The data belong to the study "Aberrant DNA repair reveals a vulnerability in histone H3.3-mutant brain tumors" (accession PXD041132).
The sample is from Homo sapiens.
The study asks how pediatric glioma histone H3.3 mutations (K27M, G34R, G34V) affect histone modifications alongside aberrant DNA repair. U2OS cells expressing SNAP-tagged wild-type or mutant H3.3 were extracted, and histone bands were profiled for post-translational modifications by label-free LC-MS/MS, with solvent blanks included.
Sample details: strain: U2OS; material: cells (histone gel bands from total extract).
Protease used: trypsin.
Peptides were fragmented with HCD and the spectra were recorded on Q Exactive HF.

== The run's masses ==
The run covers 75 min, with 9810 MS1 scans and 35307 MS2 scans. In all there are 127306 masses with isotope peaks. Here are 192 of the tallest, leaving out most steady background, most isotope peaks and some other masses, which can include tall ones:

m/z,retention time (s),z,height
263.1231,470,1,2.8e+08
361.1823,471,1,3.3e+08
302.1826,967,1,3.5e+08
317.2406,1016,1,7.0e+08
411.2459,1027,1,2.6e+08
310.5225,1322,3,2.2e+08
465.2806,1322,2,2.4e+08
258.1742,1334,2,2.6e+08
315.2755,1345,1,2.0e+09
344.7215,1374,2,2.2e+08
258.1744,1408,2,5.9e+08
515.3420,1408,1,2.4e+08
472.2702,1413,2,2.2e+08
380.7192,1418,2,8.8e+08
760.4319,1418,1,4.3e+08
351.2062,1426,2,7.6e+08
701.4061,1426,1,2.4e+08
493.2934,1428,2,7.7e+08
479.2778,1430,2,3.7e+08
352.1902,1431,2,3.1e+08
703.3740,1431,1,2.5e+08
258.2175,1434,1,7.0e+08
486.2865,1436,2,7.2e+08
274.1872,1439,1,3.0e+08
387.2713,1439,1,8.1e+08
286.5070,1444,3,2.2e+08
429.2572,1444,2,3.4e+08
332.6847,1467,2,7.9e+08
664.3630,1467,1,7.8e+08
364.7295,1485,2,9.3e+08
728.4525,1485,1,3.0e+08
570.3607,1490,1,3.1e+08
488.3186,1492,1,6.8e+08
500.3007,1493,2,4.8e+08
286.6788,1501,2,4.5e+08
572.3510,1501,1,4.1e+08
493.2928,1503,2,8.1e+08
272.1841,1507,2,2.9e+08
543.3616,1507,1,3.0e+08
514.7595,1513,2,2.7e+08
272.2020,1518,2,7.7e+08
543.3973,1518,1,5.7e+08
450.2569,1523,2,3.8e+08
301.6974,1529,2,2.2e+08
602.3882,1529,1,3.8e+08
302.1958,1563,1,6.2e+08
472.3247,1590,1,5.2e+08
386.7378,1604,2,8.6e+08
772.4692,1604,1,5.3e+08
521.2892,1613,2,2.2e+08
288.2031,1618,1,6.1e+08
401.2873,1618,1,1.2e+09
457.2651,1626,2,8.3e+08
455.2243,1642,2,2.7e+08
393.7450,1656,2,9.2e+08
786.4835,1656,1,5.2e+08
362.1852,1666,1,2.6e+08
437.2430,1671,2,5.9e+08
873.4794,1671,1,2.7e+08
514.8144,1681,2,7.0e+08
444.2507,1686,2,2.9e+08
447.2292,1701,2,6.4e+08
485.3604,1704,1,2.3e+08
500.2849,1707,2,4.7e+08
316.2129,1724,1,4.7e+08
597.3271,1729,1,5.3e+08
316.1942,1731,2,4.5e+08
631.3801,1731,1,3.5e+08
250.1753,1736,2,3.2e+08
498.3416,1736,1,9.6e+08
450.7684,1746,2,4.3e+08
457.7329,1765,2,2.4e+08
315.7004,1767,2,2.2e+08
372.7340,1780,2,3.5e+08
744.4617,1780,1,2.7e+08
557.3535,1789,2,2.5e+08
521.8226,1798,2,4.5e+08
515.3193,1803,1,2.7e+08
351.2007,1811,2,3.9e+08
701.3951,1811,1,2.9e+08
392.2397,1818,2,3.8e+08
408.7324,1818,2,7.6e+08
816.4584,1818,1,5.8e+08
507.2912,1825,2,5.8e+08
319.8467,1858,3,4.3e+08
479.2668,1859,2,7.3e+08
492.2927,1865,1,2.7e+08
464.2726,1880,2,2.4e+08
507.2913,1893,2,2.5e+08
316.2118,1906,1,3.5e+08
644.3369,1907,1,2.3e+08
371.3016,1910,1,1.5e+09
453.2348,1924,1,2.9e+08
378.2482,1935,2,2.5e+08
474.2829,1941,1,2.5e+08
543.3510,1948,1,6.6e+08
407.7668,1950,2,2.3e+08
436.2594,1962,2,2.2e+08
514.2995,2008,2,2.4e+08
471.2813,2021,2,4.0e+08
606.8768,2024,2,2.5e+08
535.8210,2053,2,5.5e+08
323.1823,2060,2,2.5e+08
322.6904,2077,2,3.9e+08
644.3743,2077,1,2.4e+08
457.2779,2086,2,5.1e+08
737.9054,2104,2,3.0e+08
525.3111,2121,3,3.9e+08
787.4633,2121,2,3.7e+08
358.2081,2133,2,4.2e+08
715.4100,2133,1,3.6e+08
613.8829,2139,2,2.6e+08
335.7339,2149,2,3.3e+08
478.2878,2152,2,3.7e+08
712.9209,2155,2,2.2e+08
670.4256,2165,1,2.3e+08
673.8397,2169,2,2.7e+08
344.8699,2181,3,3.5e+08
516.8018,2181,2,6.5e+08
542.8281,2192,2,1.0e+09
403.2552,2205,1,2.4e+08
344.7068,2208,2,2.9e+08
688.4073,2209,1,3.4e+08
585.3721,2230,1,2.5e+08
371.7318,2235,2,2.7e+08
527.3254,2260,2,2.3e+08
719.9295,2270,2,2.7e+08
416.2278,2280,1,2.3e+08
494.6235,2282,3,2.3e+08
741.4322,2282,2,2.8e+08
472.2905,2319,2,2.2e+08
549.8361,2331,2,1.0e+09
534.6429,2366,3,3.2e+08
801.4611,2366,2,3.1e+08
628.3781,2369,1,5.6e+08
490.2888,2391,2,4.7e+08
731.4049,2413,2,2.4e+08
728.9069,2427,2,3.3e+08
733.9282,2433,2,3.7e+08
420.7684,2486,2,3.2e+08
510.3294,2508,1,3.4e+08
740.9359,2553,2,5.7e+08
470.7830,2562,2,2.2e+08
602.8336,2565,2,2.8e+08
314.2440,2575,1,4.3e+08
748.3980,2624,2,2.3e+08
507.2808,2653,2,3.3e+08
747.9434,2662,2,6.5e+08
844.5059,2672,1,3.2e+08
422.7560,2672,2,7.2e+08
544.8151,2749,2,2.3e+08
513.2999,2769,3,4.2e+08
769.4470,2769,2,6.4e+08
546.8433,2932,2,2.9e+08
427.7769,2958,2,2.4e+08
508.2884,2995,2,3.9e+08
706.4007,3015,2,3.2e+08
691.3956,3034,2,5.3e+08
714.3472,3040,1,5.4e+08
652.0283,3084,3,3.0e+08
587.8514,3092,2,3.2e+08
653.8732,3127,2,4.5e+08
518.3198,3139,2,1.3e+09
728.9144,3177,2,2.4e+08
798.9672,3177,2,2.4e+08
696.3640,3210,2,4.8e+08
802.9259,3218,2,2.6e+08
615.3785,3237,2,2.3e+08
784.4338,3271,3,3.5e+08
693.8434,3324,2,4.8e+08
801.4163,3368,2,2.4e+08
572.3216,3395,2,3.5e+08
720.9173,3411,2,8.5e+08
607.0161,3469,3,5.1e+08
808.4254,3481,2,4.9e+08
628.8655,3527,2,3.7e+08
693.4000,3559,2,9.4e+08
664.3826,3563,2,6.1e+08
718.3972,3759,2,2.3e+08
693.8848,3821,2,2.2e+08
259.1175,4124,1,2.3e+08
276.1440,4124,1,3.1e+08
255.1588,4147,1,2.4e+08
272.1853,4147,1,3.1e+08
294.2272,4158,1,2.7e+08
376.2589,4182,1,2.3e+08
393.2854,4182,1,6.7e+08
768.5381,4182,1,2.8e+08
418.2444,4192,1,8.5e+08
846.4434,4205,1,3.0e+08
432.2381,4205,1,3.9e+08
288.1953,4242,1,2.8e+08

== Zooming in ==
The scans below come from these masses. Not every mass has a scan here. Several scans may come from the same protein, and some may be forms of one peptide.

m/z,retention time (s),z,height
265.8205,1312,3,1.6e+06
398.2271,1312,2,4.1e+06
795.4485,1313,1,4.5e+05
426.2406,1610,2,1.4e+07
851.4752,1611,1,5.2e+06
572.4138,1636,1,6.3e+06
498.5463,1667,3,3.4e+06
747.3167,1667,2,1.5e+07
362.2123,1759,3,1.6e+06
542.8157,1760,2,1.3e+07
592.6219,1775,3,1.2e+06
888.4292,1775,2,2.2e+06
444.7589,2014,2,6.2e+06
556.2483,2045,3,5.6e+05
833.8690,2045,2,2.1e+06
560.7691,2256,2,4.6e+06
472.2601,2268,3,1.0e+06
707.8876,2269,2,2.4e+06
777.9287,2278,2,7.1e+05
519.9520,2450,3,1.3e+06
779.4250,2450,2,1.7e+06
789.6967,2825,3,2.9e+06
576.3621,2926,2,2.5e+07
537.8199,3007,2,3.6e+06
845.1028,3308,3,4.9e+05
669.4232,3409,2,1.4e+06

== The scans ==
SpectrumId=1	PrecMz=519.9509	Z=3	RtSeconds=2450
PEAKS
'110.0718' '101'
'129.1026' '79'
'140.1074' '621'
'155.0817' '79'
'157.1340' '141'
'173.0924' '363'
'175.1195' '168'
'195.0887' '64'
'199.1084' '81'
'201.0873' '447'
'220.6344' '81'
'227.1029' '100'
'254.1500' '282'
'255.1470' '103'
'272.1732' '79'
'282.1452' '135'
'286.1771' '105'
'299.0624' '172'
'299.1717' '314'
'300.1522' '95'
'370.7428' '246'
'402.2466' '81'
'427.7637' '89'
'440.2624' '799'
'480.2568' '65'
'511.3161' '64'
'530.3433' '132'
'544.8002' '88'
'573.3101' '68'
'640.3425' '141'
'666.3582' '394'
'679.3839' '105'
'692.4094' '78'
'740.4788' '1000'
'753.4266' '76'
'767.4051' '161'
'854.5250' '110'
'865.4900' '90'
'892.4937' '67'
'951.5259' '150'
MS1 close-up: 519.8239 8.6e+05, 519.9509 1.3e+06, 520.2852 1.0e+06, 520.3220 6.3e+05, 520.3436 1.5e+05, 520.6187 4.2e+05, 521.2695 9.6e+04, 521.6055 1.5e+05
Sequence: AEVLGHK[+56.0262]TPEPAPR
Assignment confidence: high, 90%
Assignments:
ion	m/z
y1	175.1195
y2	272.1732
y4	440.2624
y4 2+	220.6344
y6	666.3582
y7	767.4051
y8	951.5259
y9 2+	544.8002
y10 2+	573.3101
y12 2+	679.3839
b2	201.0873
b3	300.1522
b8	892.4937
y2-NH3	255.1470
b3-H2O	282.1452
a2	173.0924
internal GH	195.0887
internal TP	199.1084
internal PE	227.1029
internal K[+56.0262]T	286.1771
internal GHK[+56.0262]T	480.2568
Imm-H	110.0718

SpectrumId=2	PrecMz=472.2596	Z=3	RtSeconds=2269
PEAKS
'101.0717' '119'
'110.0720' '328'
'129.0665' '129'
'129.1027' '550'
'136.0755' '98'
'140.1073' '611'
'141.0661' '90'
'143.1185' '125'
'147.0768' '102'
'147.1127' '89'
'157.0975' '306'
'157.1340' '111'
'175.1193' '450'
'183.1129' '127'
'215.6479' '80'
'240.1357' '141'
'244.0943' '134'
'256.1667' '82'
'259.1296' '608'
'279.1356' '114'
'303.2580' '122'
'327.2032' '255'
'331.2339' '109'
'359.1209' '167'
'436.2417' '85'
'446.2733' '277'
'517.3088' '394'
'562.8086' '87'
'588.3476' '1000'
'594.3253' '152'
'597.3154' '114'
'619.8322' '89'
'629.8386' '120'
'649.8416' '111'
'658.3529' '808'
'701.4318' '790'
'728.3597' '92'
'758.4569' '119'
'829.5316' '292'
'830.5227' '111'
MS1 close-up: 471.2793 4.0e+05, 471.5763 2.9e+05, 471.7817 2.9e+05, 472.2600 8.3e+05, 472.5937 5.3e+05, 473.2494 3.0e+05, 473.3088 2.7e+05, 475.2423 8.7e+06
Sequence: VGADDQKIAAGTLR
Assignment confidence: very high, 99%
Assignments:
ion	m/z
y1	175.1193
y4	446.2733
y5	517.3088
y6	588.3476
y7	701.4318
y8	829.5316
y11 2+	594.3253
y12 2+	629.8386
y13 2+	658.3529
b2	157.0975
y13-NH3 2+	649.8416
a2	129.1027
internal GA	129.0665
internal DQ	244.0943
internal IAA	256.1667
internal DDQ	359.1209
Imm-Q	101.0717

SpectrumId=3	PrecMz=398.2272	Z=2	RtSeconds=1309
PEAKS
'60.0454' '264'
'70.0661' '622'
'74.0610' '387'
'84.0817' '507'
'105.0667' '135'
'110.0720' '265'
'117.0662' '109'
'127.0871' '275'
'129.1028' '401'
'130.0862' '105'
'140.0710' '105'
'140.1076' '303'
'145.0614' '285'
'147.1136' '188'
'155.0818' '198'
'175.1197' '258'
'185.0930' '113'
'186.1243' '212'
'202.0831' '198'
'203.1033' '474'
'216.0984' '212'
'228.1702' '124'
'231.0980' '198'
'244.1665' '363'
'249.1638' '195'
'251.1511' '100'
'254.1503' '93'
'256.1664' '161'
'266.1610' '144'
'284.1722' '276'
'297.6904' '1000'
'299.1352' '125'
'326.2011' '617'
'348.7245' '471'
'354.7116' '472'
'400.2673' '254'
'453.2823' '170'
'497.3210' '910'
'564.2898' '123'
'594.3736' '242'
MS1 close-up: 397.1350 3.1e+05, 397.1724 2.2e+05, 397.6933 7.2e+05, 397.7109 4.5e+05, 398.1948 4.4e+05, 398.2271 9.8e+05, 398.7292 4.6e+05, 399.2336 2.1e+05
Sequence: SGGPPPKR
Assignment confidence: very high, 99%
Assignments:
ion	m/z
y1	175.1197
y3	400.2673
y4	497.3210
y4 2+	249.1638
y5	594.3736
y5 2+	297.6904
y6 2+	326.2011
y7 2+	354.7116
b2	145.0614
b3	202.0831
b4	299.1352
a1	60.0454
a2	117.0662
internal GP-CO	127.0871
internal GP	155.0818
Imm-P	70.0661
Imm-K-NH3	84.0817

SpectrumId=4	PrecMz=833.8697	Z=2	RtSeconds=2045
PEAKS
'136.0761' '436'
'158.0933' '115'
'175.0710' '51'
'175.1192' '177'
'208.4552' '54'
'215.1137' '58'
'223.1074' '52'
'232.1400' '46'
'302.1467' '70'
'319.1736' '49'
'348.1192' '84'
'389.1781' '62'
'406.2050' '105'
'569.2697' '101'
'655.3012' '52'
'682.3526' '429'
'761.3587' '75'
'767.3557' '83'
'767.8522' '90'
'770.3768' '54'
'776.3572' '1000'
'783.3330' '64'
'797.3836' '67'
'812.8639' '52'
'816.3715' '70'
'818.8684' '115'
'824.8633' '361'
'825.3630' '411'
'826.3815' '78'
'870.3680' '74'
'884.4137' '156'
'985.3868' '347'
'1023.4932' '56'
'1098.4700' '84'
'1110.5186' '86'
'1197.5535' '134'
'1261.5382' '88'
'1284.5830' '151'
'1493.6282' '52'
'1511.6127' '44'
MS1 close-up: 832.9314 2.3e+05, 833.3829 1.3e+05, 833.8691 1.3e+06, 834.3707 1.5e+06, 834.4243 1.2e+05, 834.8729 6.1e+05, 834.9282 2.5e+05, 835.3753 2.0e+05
Sequence: DSYSSSRSDLYSSGR
Assignment confidence: very high, 99%
Assignments:
ion	m/z
y1	175.1192
y2	232.1400
y3	319.1736
y4	406.2050
y5	569.2697
y6	682.3526
y7	797.3836
y8	884.4137
y14 2+	776.3572
b7	783.3330
b8	870.3680
b9	985.3868
b10	1098.4700
b11	1261.5382
y1-NH3	158.0933
y2-NH3	215.1137
y3-NH3	302.1467
y4-NH3	389.1781
y9-NH3	1023.4932
y10-NH3	1110.5186
y11-NH3	1197.5535
y12-NH3	1284.5830
y14-H2O 2+	767.3557
y14-NH3 2+	767.8522
b3-H2O	348.1192
a2	175.0710
p-H2O 2+	824.8633
p-NH3 2+	825.3630
Imm-Y	136.0761

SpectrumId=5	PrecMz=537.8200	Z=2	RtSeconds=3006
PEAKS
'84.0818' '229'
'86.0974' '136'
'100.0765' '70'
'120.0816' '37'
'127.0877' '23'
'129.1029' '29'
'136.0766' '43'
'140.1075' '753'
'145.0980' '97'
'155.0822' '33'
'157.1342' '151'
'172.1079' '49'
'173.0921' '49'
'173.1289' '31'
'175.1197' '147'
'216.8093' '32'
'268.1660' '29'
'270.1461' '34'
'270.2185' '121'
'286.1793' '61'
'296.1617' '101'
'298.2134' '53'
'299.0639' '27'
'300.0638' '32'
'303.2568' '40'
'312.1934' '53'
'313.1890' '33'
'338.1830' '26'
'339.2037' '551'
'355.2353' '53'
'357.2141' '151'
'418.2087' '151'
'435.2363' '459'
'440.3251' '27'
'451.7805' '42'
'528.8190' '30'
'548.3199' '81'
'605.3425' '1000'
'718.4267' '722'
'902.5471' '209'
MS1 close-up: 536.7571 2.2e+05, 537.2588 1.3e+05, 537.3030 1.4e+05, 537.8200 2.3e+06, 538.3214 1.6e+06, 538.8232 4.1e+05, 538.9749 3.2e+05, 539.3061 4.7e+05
Sequence: ATK[+56.0262]LGIPYR
Assignment confidence: high, 90%
Assignments:
ion	m/z
y1	175.1197
y2	338.1830
y3	435.2363
y4	548.3199
y5	605.3425
y6	718.4267
y7	902.5471
y7 2+	451.7805
b2	173.0921
b3	357.2141
y3-NH3	418.2087
b2-H2O	155.0822
b3-H2O	339.2037
b6-NH3 2+	312.1934
a2	145.0980
p-H2O 2+	528.8190
internal GIP	268.1660
internal K[+56.0262]L-CO	270.2185
internal TK[+56.0262]	286.1793
internal K[+56.0262]L	298.2134
internal K[+56.0262]LG	355.2353
Imm-L/I	86.0974
Imm-Y	136.0766

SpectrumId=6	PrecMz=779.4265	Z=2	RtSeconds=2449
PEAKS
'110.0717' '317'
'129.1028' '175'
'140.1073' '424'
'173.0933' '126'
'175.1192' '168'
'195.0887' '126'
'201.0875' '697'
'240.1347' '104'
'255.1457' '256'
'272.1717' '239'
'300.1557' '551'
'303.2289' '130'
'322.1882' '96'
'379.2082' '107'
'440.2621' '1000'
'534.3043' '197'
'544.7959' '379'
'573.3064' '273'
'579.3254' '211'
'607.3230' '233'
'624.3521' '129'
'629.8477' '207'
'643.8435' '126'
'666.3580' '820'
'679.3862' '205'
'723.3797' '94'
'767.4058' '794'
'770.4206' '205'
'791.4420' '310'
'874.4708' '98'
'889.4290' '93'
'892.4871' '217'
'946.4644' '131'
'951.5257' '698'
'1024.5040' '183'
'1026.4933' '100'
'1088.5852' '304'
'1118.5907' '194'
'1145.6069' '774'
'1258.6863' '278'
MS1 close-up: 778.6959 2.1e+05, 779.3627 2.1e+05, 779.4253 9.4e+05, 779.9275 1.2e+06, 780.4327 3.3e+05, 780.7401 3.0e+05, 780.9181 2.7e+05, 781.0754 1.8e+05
The same neutral mass as scan 1, at another charge and at about the same time. The peaks in common include scan 1's y2, y4, y6, y7, y8, y9 2+, y10 2+ and y12 2+.
Sequence: AEVLGHK[+56.0262]TPEPAPR
Assignment confidence: high, 90%
Assignments:
ion	m/z
y1	175.1192
y2	272.1717
y4	440.2621
y6	666.3580
y7	767.4058
y8	951.5257
y9	1088.5852
y9 2+	544.7959
y10	1145.6069
y10 2+	573.3064
y11	1258.6863
y11 2+	629.8477
y12 2+	679.3862
b2	201.0875
b3	300.1557
b6	607.3230
b7	791.4420
b8	892.4871
b10	1118.5907
b12 2+	643.8435
y2-NH3	255.1457
b8-H2O	874.4708
a2	173.0933
a6	579.3254
p-H2O 2+	770.4206
internal GH	195.0887
internal HK[+56.0262]	322.1882
internal GHK[+56.0262]	379.2082
Imm-H	110.0717

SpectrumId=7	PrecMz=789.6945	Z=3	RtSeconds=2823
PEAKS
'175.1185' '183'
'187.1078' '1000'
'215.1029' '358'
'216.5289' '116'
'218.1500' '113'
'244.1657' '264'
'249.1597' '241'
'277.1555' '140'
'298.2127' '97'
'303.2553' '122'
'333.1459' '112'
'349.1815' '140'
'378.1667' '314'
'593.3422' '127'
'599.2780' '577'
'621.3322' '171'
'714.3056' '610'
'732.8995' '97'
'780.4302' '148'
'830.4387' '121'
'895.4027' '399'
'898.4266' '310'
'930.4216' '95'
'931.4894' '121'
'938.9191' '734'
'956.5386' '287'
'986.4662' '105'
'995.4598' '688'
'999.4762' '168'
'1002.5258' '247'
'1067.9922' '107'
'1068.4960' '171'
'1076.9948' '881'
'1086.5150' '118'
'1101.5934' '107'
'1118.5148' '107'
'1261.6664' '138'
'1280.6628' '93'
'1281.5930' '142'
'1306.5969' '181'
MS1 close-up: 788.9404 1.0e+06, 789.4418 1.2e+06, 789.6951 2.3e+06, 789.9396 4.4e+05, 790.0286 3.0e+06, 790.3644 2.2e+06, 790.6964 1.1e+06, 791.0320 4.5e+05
Sequence: DVYLSPRDDGYSTK[+56.0262]DSYSSR
Assignment confidence: high, 90%
Assignments:
ion	m/z
y1	175.1185
y3	349.1815
y5	599.2780
y6	714.3056
y7	898.4266
y8	999.4762
y9	1086.5150
y11	1306.5969
y15 2+	895.4027
y16 2+	938.9191
y17 2+	995.4598
y18 2+	1076.9948
b2	215.1029
b3	378.1667
b10	1118.5148
y9-H2O	1068.4960
y17-H2O 2+	986.4662
y18-H2O 2+	1067.9922
a2	187.1078
internal YL-CO	249.1597
internal YL	277.1555

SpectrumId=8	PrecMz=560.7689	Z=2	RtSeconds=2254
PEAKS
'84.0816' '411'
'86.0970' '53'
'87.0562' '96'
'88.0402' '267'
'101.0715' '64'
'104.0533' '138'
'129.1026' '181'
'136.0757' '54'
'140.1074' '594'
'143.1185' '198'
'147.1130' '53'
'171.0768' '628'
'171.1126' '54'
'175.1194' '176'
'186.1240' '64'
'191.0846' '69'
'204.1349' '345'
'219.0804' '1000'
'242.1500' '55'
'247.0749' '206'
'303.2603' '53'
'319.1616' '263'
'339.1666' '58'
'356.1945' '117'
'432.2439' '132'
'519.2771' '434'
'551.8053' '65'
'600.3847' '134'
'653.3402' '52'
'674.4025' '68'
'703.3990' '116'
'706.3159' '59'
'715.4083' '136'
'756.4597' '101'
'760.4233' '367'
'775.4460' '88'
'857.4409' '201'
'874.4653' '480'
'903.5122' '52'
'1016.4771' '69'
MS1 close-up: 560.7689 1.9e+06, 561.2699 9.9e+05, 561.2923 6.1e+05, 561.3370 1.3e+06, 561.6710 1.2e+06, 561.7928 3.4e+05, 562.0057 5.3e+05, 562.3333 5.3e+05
Sequence: DMNGK[+56.0262]SLDGK
Assignment confidence: high, 90%
Assignments:
ion	m/z
y1	147.1130
y2	204.1349
y3	319.1616
y4	432.2439
y5	519.2771
y6	703.3990
y7	760.4233
y8	874.4653
b2	247.0749
y1-H2O	129.1026
y2-H2O	186.1240
y8-NH3	857.4409
a1	88.0402
a2	219.0804
internal GK[+56.0262]	242.1500
internal NGK[+56.0262]	356.1945
Imm-K-NH3	84.0816
Imm-L/I	86.0970
Imm-N	87.0562
Imm-M	104.0533

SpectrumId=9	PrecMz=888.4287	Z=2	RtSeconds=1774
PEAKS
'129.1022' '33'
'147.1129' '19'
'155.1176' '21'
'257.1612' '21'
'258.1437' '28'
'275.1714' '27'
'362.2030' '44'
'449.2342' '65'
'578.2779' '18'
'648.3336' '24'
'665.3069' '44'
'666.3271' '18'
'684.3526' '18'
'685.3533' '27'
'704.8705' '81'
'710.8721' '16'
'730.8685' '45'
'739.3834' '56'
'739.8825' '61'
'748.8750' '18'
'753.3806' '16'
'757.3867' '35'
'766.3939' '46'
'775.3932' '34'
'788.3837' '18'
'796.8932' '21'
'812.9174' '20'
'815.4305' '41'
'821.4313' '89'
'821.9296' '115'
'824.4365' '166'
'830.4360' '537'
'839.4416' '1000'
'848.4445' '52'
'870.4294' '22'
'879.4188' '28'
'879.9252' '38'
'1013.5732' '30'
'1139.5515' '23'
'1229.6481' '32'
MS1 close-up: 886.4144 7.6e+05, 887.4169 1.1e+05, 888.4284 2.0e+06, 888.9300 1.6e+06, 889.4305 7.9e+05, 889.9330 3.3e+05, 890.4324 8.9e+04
Sequence: LSS[+79.9663]LRASTSKSESSQK
Assignment confidence: very high, 98%
Assignments:
ion	m/z
y1	147.1129
y2	275.1714
y3	362.2030
y4	449.2342
y5	578.2779
y6	665.3069
y11	1139.5515
y12 2+	648.3336
y13 2+	704.8705
y1-H2O	129.1022
y2-H2O	257.1612
y2-NH3	258.1437
y7-H2O	775.3932
y14-H3PO4 2+	739.3834
b10-H3PO4	1013.5732
b12-H3PO4	1229.6481
b15-H3PO4 2+	766.3939
p-H3PO4 2+	839.4416
p-H2O 2+	879.4188
p-NH3 2+	879.9252
y14-H3PO4 2+ iso1	739.8825

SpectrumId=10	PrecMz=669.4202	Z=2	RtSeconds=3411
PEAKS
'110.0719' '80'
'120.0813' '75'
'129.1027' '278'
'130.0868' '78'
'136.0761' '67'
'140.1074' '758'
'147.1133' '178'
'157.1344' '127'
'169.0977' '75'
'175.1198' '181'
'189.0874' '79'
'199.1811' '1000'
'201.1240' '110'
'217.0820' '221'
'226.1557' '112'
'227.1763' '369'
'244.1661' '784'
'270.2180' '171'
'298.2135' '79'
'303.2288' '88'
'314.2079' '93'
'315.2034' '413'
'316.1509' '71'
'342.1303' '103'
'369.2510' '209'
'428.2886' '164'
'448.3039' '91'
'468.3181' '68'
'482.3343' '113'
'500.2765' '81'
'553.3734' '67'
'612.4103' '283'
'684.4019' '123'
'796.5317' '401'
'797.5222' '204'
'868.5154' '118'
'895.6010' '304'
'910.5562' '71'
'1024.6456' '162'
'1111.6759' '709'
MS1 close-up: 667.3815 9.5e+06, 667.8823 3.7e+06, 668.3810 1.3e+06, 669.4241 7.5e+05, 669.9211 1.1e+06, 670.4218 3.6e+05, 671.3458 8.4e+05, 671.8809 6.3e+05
Sequence: LLSEVK[+56.0262]K[+56.0262]LAPK
Assignment confidence: high, 90%
Assignments:
ion	m/z
y1	147.1133
y2	244.1661
y3	315.2034
y4	428.2886
y5	612.4103
y6	796.5317
y7	895.6010
y7 2+	448.3039
y8	1024.6456
y9	1111.6759
b2	227.1763
b3	314.2079
b7	910.5562
y1-H2O	129.1027
y1-NH3	130.0868
y2-H2O	226.1557
a2	199.1811
internal AP	169.0977
internal SE-CO	189.0874
internal LS	201.1240
internal SE	217.0820
internal K[+56.0262]L-CO	270.2180
internal K[+56.0262]L	298.2135
internal SEV	316.1509
internal K[+56.0262]K[+56.0262]	369.2510
internal VK[+56.0262]K[+56.0262]	468.3181
internal K[+56.0262]K[+56.0262]L	482.3343
internal SEVK[+56.0262]	500.2765
internal K[+56.0262]K[+56.0262]LA	553.3734

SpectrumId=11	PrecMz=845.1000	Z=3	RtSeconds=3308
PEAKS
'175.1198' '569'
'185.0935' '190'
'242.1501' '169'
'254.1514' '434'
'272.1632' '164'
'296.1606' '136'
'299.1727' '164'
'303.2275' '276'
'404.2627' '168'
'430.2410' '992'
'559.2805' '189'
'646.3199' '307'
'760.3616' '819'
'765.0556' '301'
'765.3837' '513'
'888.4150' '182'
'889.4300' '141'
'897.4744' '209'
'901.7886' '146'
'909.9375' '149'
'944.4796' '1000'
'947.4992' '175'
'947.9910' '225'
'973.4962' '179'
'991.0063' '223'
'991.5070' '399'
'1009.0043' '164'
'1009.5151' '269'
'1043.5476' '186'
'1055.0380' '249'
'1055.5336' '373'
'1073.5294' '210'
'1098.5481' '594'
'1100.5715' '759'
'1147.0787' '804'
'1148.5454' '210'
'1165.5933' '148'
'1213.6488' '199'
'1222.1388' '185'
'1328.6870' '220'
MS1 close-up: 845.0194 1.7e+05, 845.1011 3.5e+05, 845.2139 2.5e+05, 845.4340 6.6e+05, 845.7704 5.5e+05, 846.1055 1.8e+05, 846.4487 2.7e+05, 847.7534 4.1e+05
Sequence: ATVASSTQK[+56.0262]FQDLGVK[+56.0262]NSEPSAR
Assignment confidence: high, 90%
Assignments:
ion	m/z
y1	175.1198
y4	430.2410
y5	559.2805
y6	646.3199
y7	760.3616
y8	944.4796
y9	1043.5476
y10	1100.5715
y11	1213.6488
y12	1328.6870
y17 2+	1009.0043
b3	272.1632
b3-H2O	254.1514
internal PS	185.0935
internal K[+56.0262]N	299.1727

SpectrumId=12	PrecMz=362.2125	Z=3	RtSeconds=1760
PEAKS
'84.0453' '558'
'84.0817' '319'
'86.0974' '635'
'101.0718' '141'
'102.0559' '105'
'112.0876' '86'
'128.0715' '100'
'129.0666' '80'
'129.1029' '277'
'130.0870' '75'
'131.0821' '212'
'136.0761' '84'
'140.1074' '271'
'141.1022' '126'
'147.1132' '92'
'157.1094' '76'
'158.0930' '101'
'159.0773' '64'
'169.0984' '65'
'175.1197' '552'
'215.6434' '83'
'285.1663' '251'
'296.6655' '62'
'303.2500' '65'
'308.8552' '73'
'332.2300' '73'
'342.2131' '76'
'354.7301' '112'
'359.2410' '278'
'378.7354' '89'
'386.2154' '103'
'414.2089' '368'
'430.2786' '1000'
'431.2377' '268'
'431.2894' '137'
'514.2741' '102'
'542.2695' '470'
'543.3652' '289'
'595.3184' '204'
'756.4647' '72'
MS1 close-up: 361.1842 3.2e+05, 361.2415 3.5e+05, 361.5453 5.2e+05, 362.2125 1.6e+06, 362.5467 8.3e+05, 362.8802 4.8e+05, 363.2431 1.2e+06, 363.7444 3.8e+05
Sequence: RQEQIAK[+56.0262]R
Assignment confidence: high, 90%
Assignments:
ion	m/z
y1	175.1197
y2	359.2410
y3	430.2786
y3 2+	215.6434
y4	543.3652
b2	285.1663
b3	414.2089
b4	542.2695
y1-H2O	157.1094
y1-NH3	158.0930
y2-NH3	342.2131
a3	386.2154
a4	514.2741
Imm-E-H2O	84.0453
Imm-L/I	86.0974
Imm-Q	101.0718
Imm-E	102.0559
Imm-R-NH3	112.0876

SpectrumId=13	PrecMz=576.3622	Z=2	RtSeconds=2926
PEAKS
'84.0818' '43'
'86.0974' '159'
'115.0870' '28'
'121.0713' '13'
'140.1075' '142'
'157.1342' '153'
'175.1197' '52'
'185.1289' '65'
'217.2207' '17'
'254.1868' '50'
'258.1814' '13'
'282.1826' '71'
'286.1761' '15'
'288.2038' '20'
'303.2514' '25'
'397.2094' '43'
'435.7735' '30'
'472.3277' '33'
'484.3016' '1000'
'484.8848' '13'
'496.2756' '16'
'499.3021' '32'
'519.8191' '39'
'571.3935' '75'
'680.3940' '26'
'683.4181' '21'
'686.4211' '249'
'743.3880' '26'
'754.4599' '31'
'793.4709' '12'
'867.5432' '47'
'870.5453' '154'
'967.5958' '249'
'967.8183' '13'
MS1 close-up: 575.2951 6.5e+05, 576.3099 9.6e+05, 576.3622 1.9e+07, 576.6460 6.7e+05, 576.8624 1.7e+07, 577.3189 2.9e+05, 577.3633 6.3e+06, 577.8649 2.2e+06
Sequence: LAPK[+56.0262]DVK[+56.0262]IR
Assignment confidence: high, 90%
Assignments:
ion	m/z
y1	175.1197
y2	288.2038
y3	472.3277
y4	571.3935
y5	686.4211
y6	870.5453
y6 2+	435.7735
y7	967.5958
y7 2+	484.3016
y8 2+	519.8191
b2	185.1289
b3	282.1826
b6	680.3940
a2	157.1342
a3	254.1868
internal PK[+56.0262]D	397.2094
internal PK[+56.0262]DV	496.2756
Imm-L/I	86.0974

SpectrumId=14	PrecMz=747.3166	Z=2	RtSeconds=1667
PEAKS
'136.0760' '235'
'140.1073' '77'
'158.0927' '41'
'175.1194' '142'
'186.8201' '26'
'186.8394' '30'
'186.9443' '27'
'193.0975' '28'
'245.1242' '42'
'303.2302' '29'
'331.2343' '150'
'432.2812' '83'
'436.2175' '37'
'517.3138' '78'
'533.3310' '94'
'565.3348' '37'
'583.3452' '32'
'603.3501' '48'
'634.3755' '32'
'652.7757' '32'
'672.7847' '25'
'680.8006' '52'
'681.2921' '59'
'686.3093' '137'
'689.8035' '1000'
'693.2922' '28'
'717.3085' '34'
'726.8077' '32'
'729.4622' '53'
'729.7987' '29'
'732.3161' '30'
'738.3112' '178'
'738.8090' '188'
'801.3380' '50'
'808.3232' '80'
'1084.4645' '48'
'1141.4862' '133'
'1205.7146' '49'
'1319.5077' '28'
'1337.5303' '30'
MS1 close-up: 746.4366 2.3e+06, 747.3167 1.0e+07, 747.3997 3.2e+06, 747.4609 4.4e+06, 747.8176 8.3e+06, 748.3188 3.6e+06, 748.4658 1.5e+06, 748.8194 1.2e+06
Sequence: DGYGGSRDSYSSSR
Assignment confidence: high, 90%
Assignments:
ion	m/z
y1	175.1194
y4	436.2175
y6	686.3093
y7	801.3380
y13 2+	689.8035
b7	693.2922
b8	808.3232
b13	1319.5077
y1-NH3	158.0927
y2-NH3	245.1242
y10-NH3	1084.4645
y11-NH3	1141.4862
y12-NH3 2+	652.7757
y13-H2O 2+	680.8006
y13-NH3 2+	681.2921
p-H2O 2+	738.3112
p-NH3 2+	738.8090
Imm-Y	136.0760

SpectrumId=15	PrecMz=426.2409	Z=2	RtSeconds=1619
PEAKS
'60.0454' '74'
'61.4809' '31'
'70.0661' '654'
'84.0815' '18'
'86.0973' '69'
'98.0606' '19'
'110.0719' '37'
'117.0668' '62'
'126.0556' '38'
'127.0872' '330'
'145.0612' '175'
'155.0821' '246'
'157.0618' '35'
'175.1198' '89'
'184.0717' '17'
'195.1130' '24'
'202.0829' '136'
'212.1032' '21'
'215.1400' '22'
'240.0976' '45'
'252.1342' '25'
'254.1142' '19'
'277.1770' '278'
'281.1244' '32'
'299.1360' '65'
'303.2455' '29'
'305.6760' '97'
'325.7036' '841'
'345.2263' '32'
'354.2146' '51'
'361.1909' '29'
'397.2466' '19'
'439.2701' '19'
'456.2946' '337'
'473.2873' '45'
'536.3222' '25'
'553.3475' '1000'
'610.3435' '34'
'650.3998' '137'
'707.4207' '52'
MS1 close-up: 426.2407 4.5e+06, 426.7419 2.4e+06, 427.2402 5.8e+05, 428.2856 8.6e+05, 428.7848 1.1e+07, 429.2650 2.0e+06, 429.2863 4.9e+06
Relative to scan 3, this peptide measures about 56.03 Da heavier. Shared peaks include that scan's b2, b3, b4 and y1. Moved by the same mass, divided by the ion's charge: scan 3's y3 to 456.2946, y4 to 553.3475, y4 2+ to 277.1770, y5 to 650.3998, y5 2+ to 325.7036.
Sequence: SGGPPPK[+56.0262]R
Assignment confidence: high, 90%
Assignments:
ion	m/z
y1	175.1198
y3	456.2946
y4	553.3475
y4 2+	277.1770
y5	650.3998
y5 2+	325.7036
y6	707.4207
y6 2+	354.2146
b2	145.0612
b3	202.0829
b4	299.1360
y3-NH3	439.2701
y4-NH3	536.3222
b3-H2O	184.0717
b4-H2O	281.1244
a1	60.0454
a2	117.0668
internal GP-CO	127.0872
internal GP	155.0821
internal PP	195.1130
internal GGP	212.1032
internal GPP	252.1342
Imm-P	70.0661

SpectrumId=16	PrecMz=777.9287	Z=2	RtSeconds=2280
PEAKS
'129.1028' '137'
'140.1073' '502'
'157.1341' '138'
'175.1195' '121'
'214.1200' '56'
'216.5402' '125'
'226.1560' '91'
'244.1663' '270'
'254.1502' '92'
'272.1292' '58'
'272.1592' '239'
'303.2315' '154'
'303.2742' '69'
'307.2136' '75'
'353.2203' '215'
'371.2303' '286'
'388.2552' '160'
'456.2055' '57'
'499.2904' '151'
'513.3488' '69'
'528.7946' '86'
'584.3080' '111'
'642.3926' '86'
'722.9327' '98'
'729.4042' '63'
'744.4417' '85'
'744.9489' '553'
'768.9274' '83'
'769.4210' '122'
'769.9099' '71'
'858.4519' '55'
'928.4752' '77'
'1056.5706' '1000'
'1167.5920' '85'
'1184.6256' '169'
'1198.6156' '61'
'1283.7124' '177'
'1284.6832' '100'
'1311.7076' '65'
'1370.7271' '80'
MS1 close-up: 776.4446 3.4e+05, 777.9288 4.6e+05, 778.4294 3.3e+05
Sequence: K[+56.0262]SVQPTSEERIPK
Assignment confidence: moderate, 80%
Could also be: [+56.0262]-KSVQPTSEERIPK [very low, 5%]
Assignments (best match):
ion	m/z
y2	244.1663
y4	513.3488
y5	642.3926
y7	858.4519
y9	1056.5706
y9 2+	528.7946
y10	1184.6256
y11	1283.7124
y12	1370.7271
b2	272.1592
b3	371.2303
b4	499.2904
b10	1198.6156
b11	1311.7076
y1-H2O	129.1028
y2-H2O	226.1560
y10-NH3	1167.5920
y10-NH3 2+	584.3080
b2-H2O	254.1502
b3-H2O	353.2203
a1	157.1341
p-H2O 2+	768.9274
p-NH3 2+	769.4210

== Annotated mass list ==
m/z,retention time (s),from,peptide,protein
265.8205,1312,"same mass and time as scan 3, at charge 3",SGGPPPKR,RBMX
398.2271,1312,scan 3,SGGPPPKR,RBMX
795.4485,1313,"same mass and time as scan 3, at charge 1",SGGPPPKR,RBMX
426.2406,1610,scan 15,SGGPPPK[+56.0262]R,RBMX
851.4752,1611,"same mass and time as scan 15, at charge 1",SGGPPPK[+56.0262]R,RBMX
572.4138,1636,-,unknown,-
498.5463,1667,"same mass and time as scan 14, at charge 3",DGYGGSRDSYSSSR,RBMX (or a close relative)
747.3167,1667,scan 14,DGYGGSRDSYSSSR,RBMX (or a close relative)
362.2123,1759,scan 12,RQEQIAK[+56.0262]R,RPS6
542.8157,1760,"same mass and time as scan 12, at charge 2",RQEQIAK[+56.0262]R,RPS6
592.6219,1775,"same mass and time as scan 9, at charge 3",LSS[+79.9663]LRASTSKSESSQK,RPS6
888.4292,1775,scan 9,LSS[+79.9663]LRASTSKSESSQK,RPS6
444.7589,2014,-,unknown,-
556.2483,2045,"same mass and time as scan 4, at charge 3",DSYSSSRSDLYSSGR,RBMX
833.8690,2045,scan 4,DSYSSSRSDLYSSGR,RBMX
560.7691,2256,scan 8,DMNGK[+56.0262]SLDGK,RBMX (or a close relative)
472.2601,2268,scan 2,VGADDQKIAAGTLR,DPH5
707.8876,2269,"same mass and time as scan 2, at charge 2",VGADDQKIAAGTLR,DPH5
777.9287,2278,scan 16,K[+56.0262]SVQPTSEERIPK (site uncertain),SEPTIN9
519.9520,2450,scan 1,AEVLGHK[+56.0262]TPEPAPR,SEPTIN9
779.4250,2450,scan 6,AEVLGHK[+56.0262]TPEPAPR,SEPTIN9
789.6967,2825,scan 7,DVYLSPRDDGYSTK[+56.0262]DSYSSR,RBMX (or a close relative)
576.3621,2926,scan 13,LAPK[+56.0262]DVK[+56.0262]IR,ACTR1A
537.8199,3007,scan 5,ATK[+56.0262]LGIPYR,DPH5
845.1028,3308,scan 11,ATVASSTQK[+56.0262]FQDLGVK[+56.0262]NSEPSAR,SEPTIN9
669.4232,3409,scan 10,LLSEVK[+56.0262]K[+56.0262]LAPK,ACTR1A (or a close relative)

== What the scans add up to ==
- Scans 1, 6, 11 and 16: 3 peptides of Septin-9 (SEPTIN9, Q9UHD8). These scans cover residues 54-76, 135-148 and 326-338 of its 586 residues.
- Scans 2 and 5: 2 peptides of Diphthine methyl ester synthase (DPH5, Q9H2P9). These scans cover residues 98-106 and 225-238 of its 285 residues.
- Scans 3, 4, 7, 8, 14 and 15: 5 peptides of RNA-binding motif protein, X chromosome (RBMX, P38159). These scans cover residues 68-77, 157-164, 204-223 and 318-339 of its 391 residues. 3 of the peptides could also come from a close relative.
- Scans 9 and 12: 2 peptides of Small ribosomal subunit protein eS6 (RPS6, P62753). These scans cover residues 224-231 and 234-249 of its 249 residues.
- Scans 10 and 13: 2 peptides of Alpha-centractin (ACTR1A, P61163). These scans cover residues 314-329 of its 376 residues. 1 of the peptides could also come from a close relative.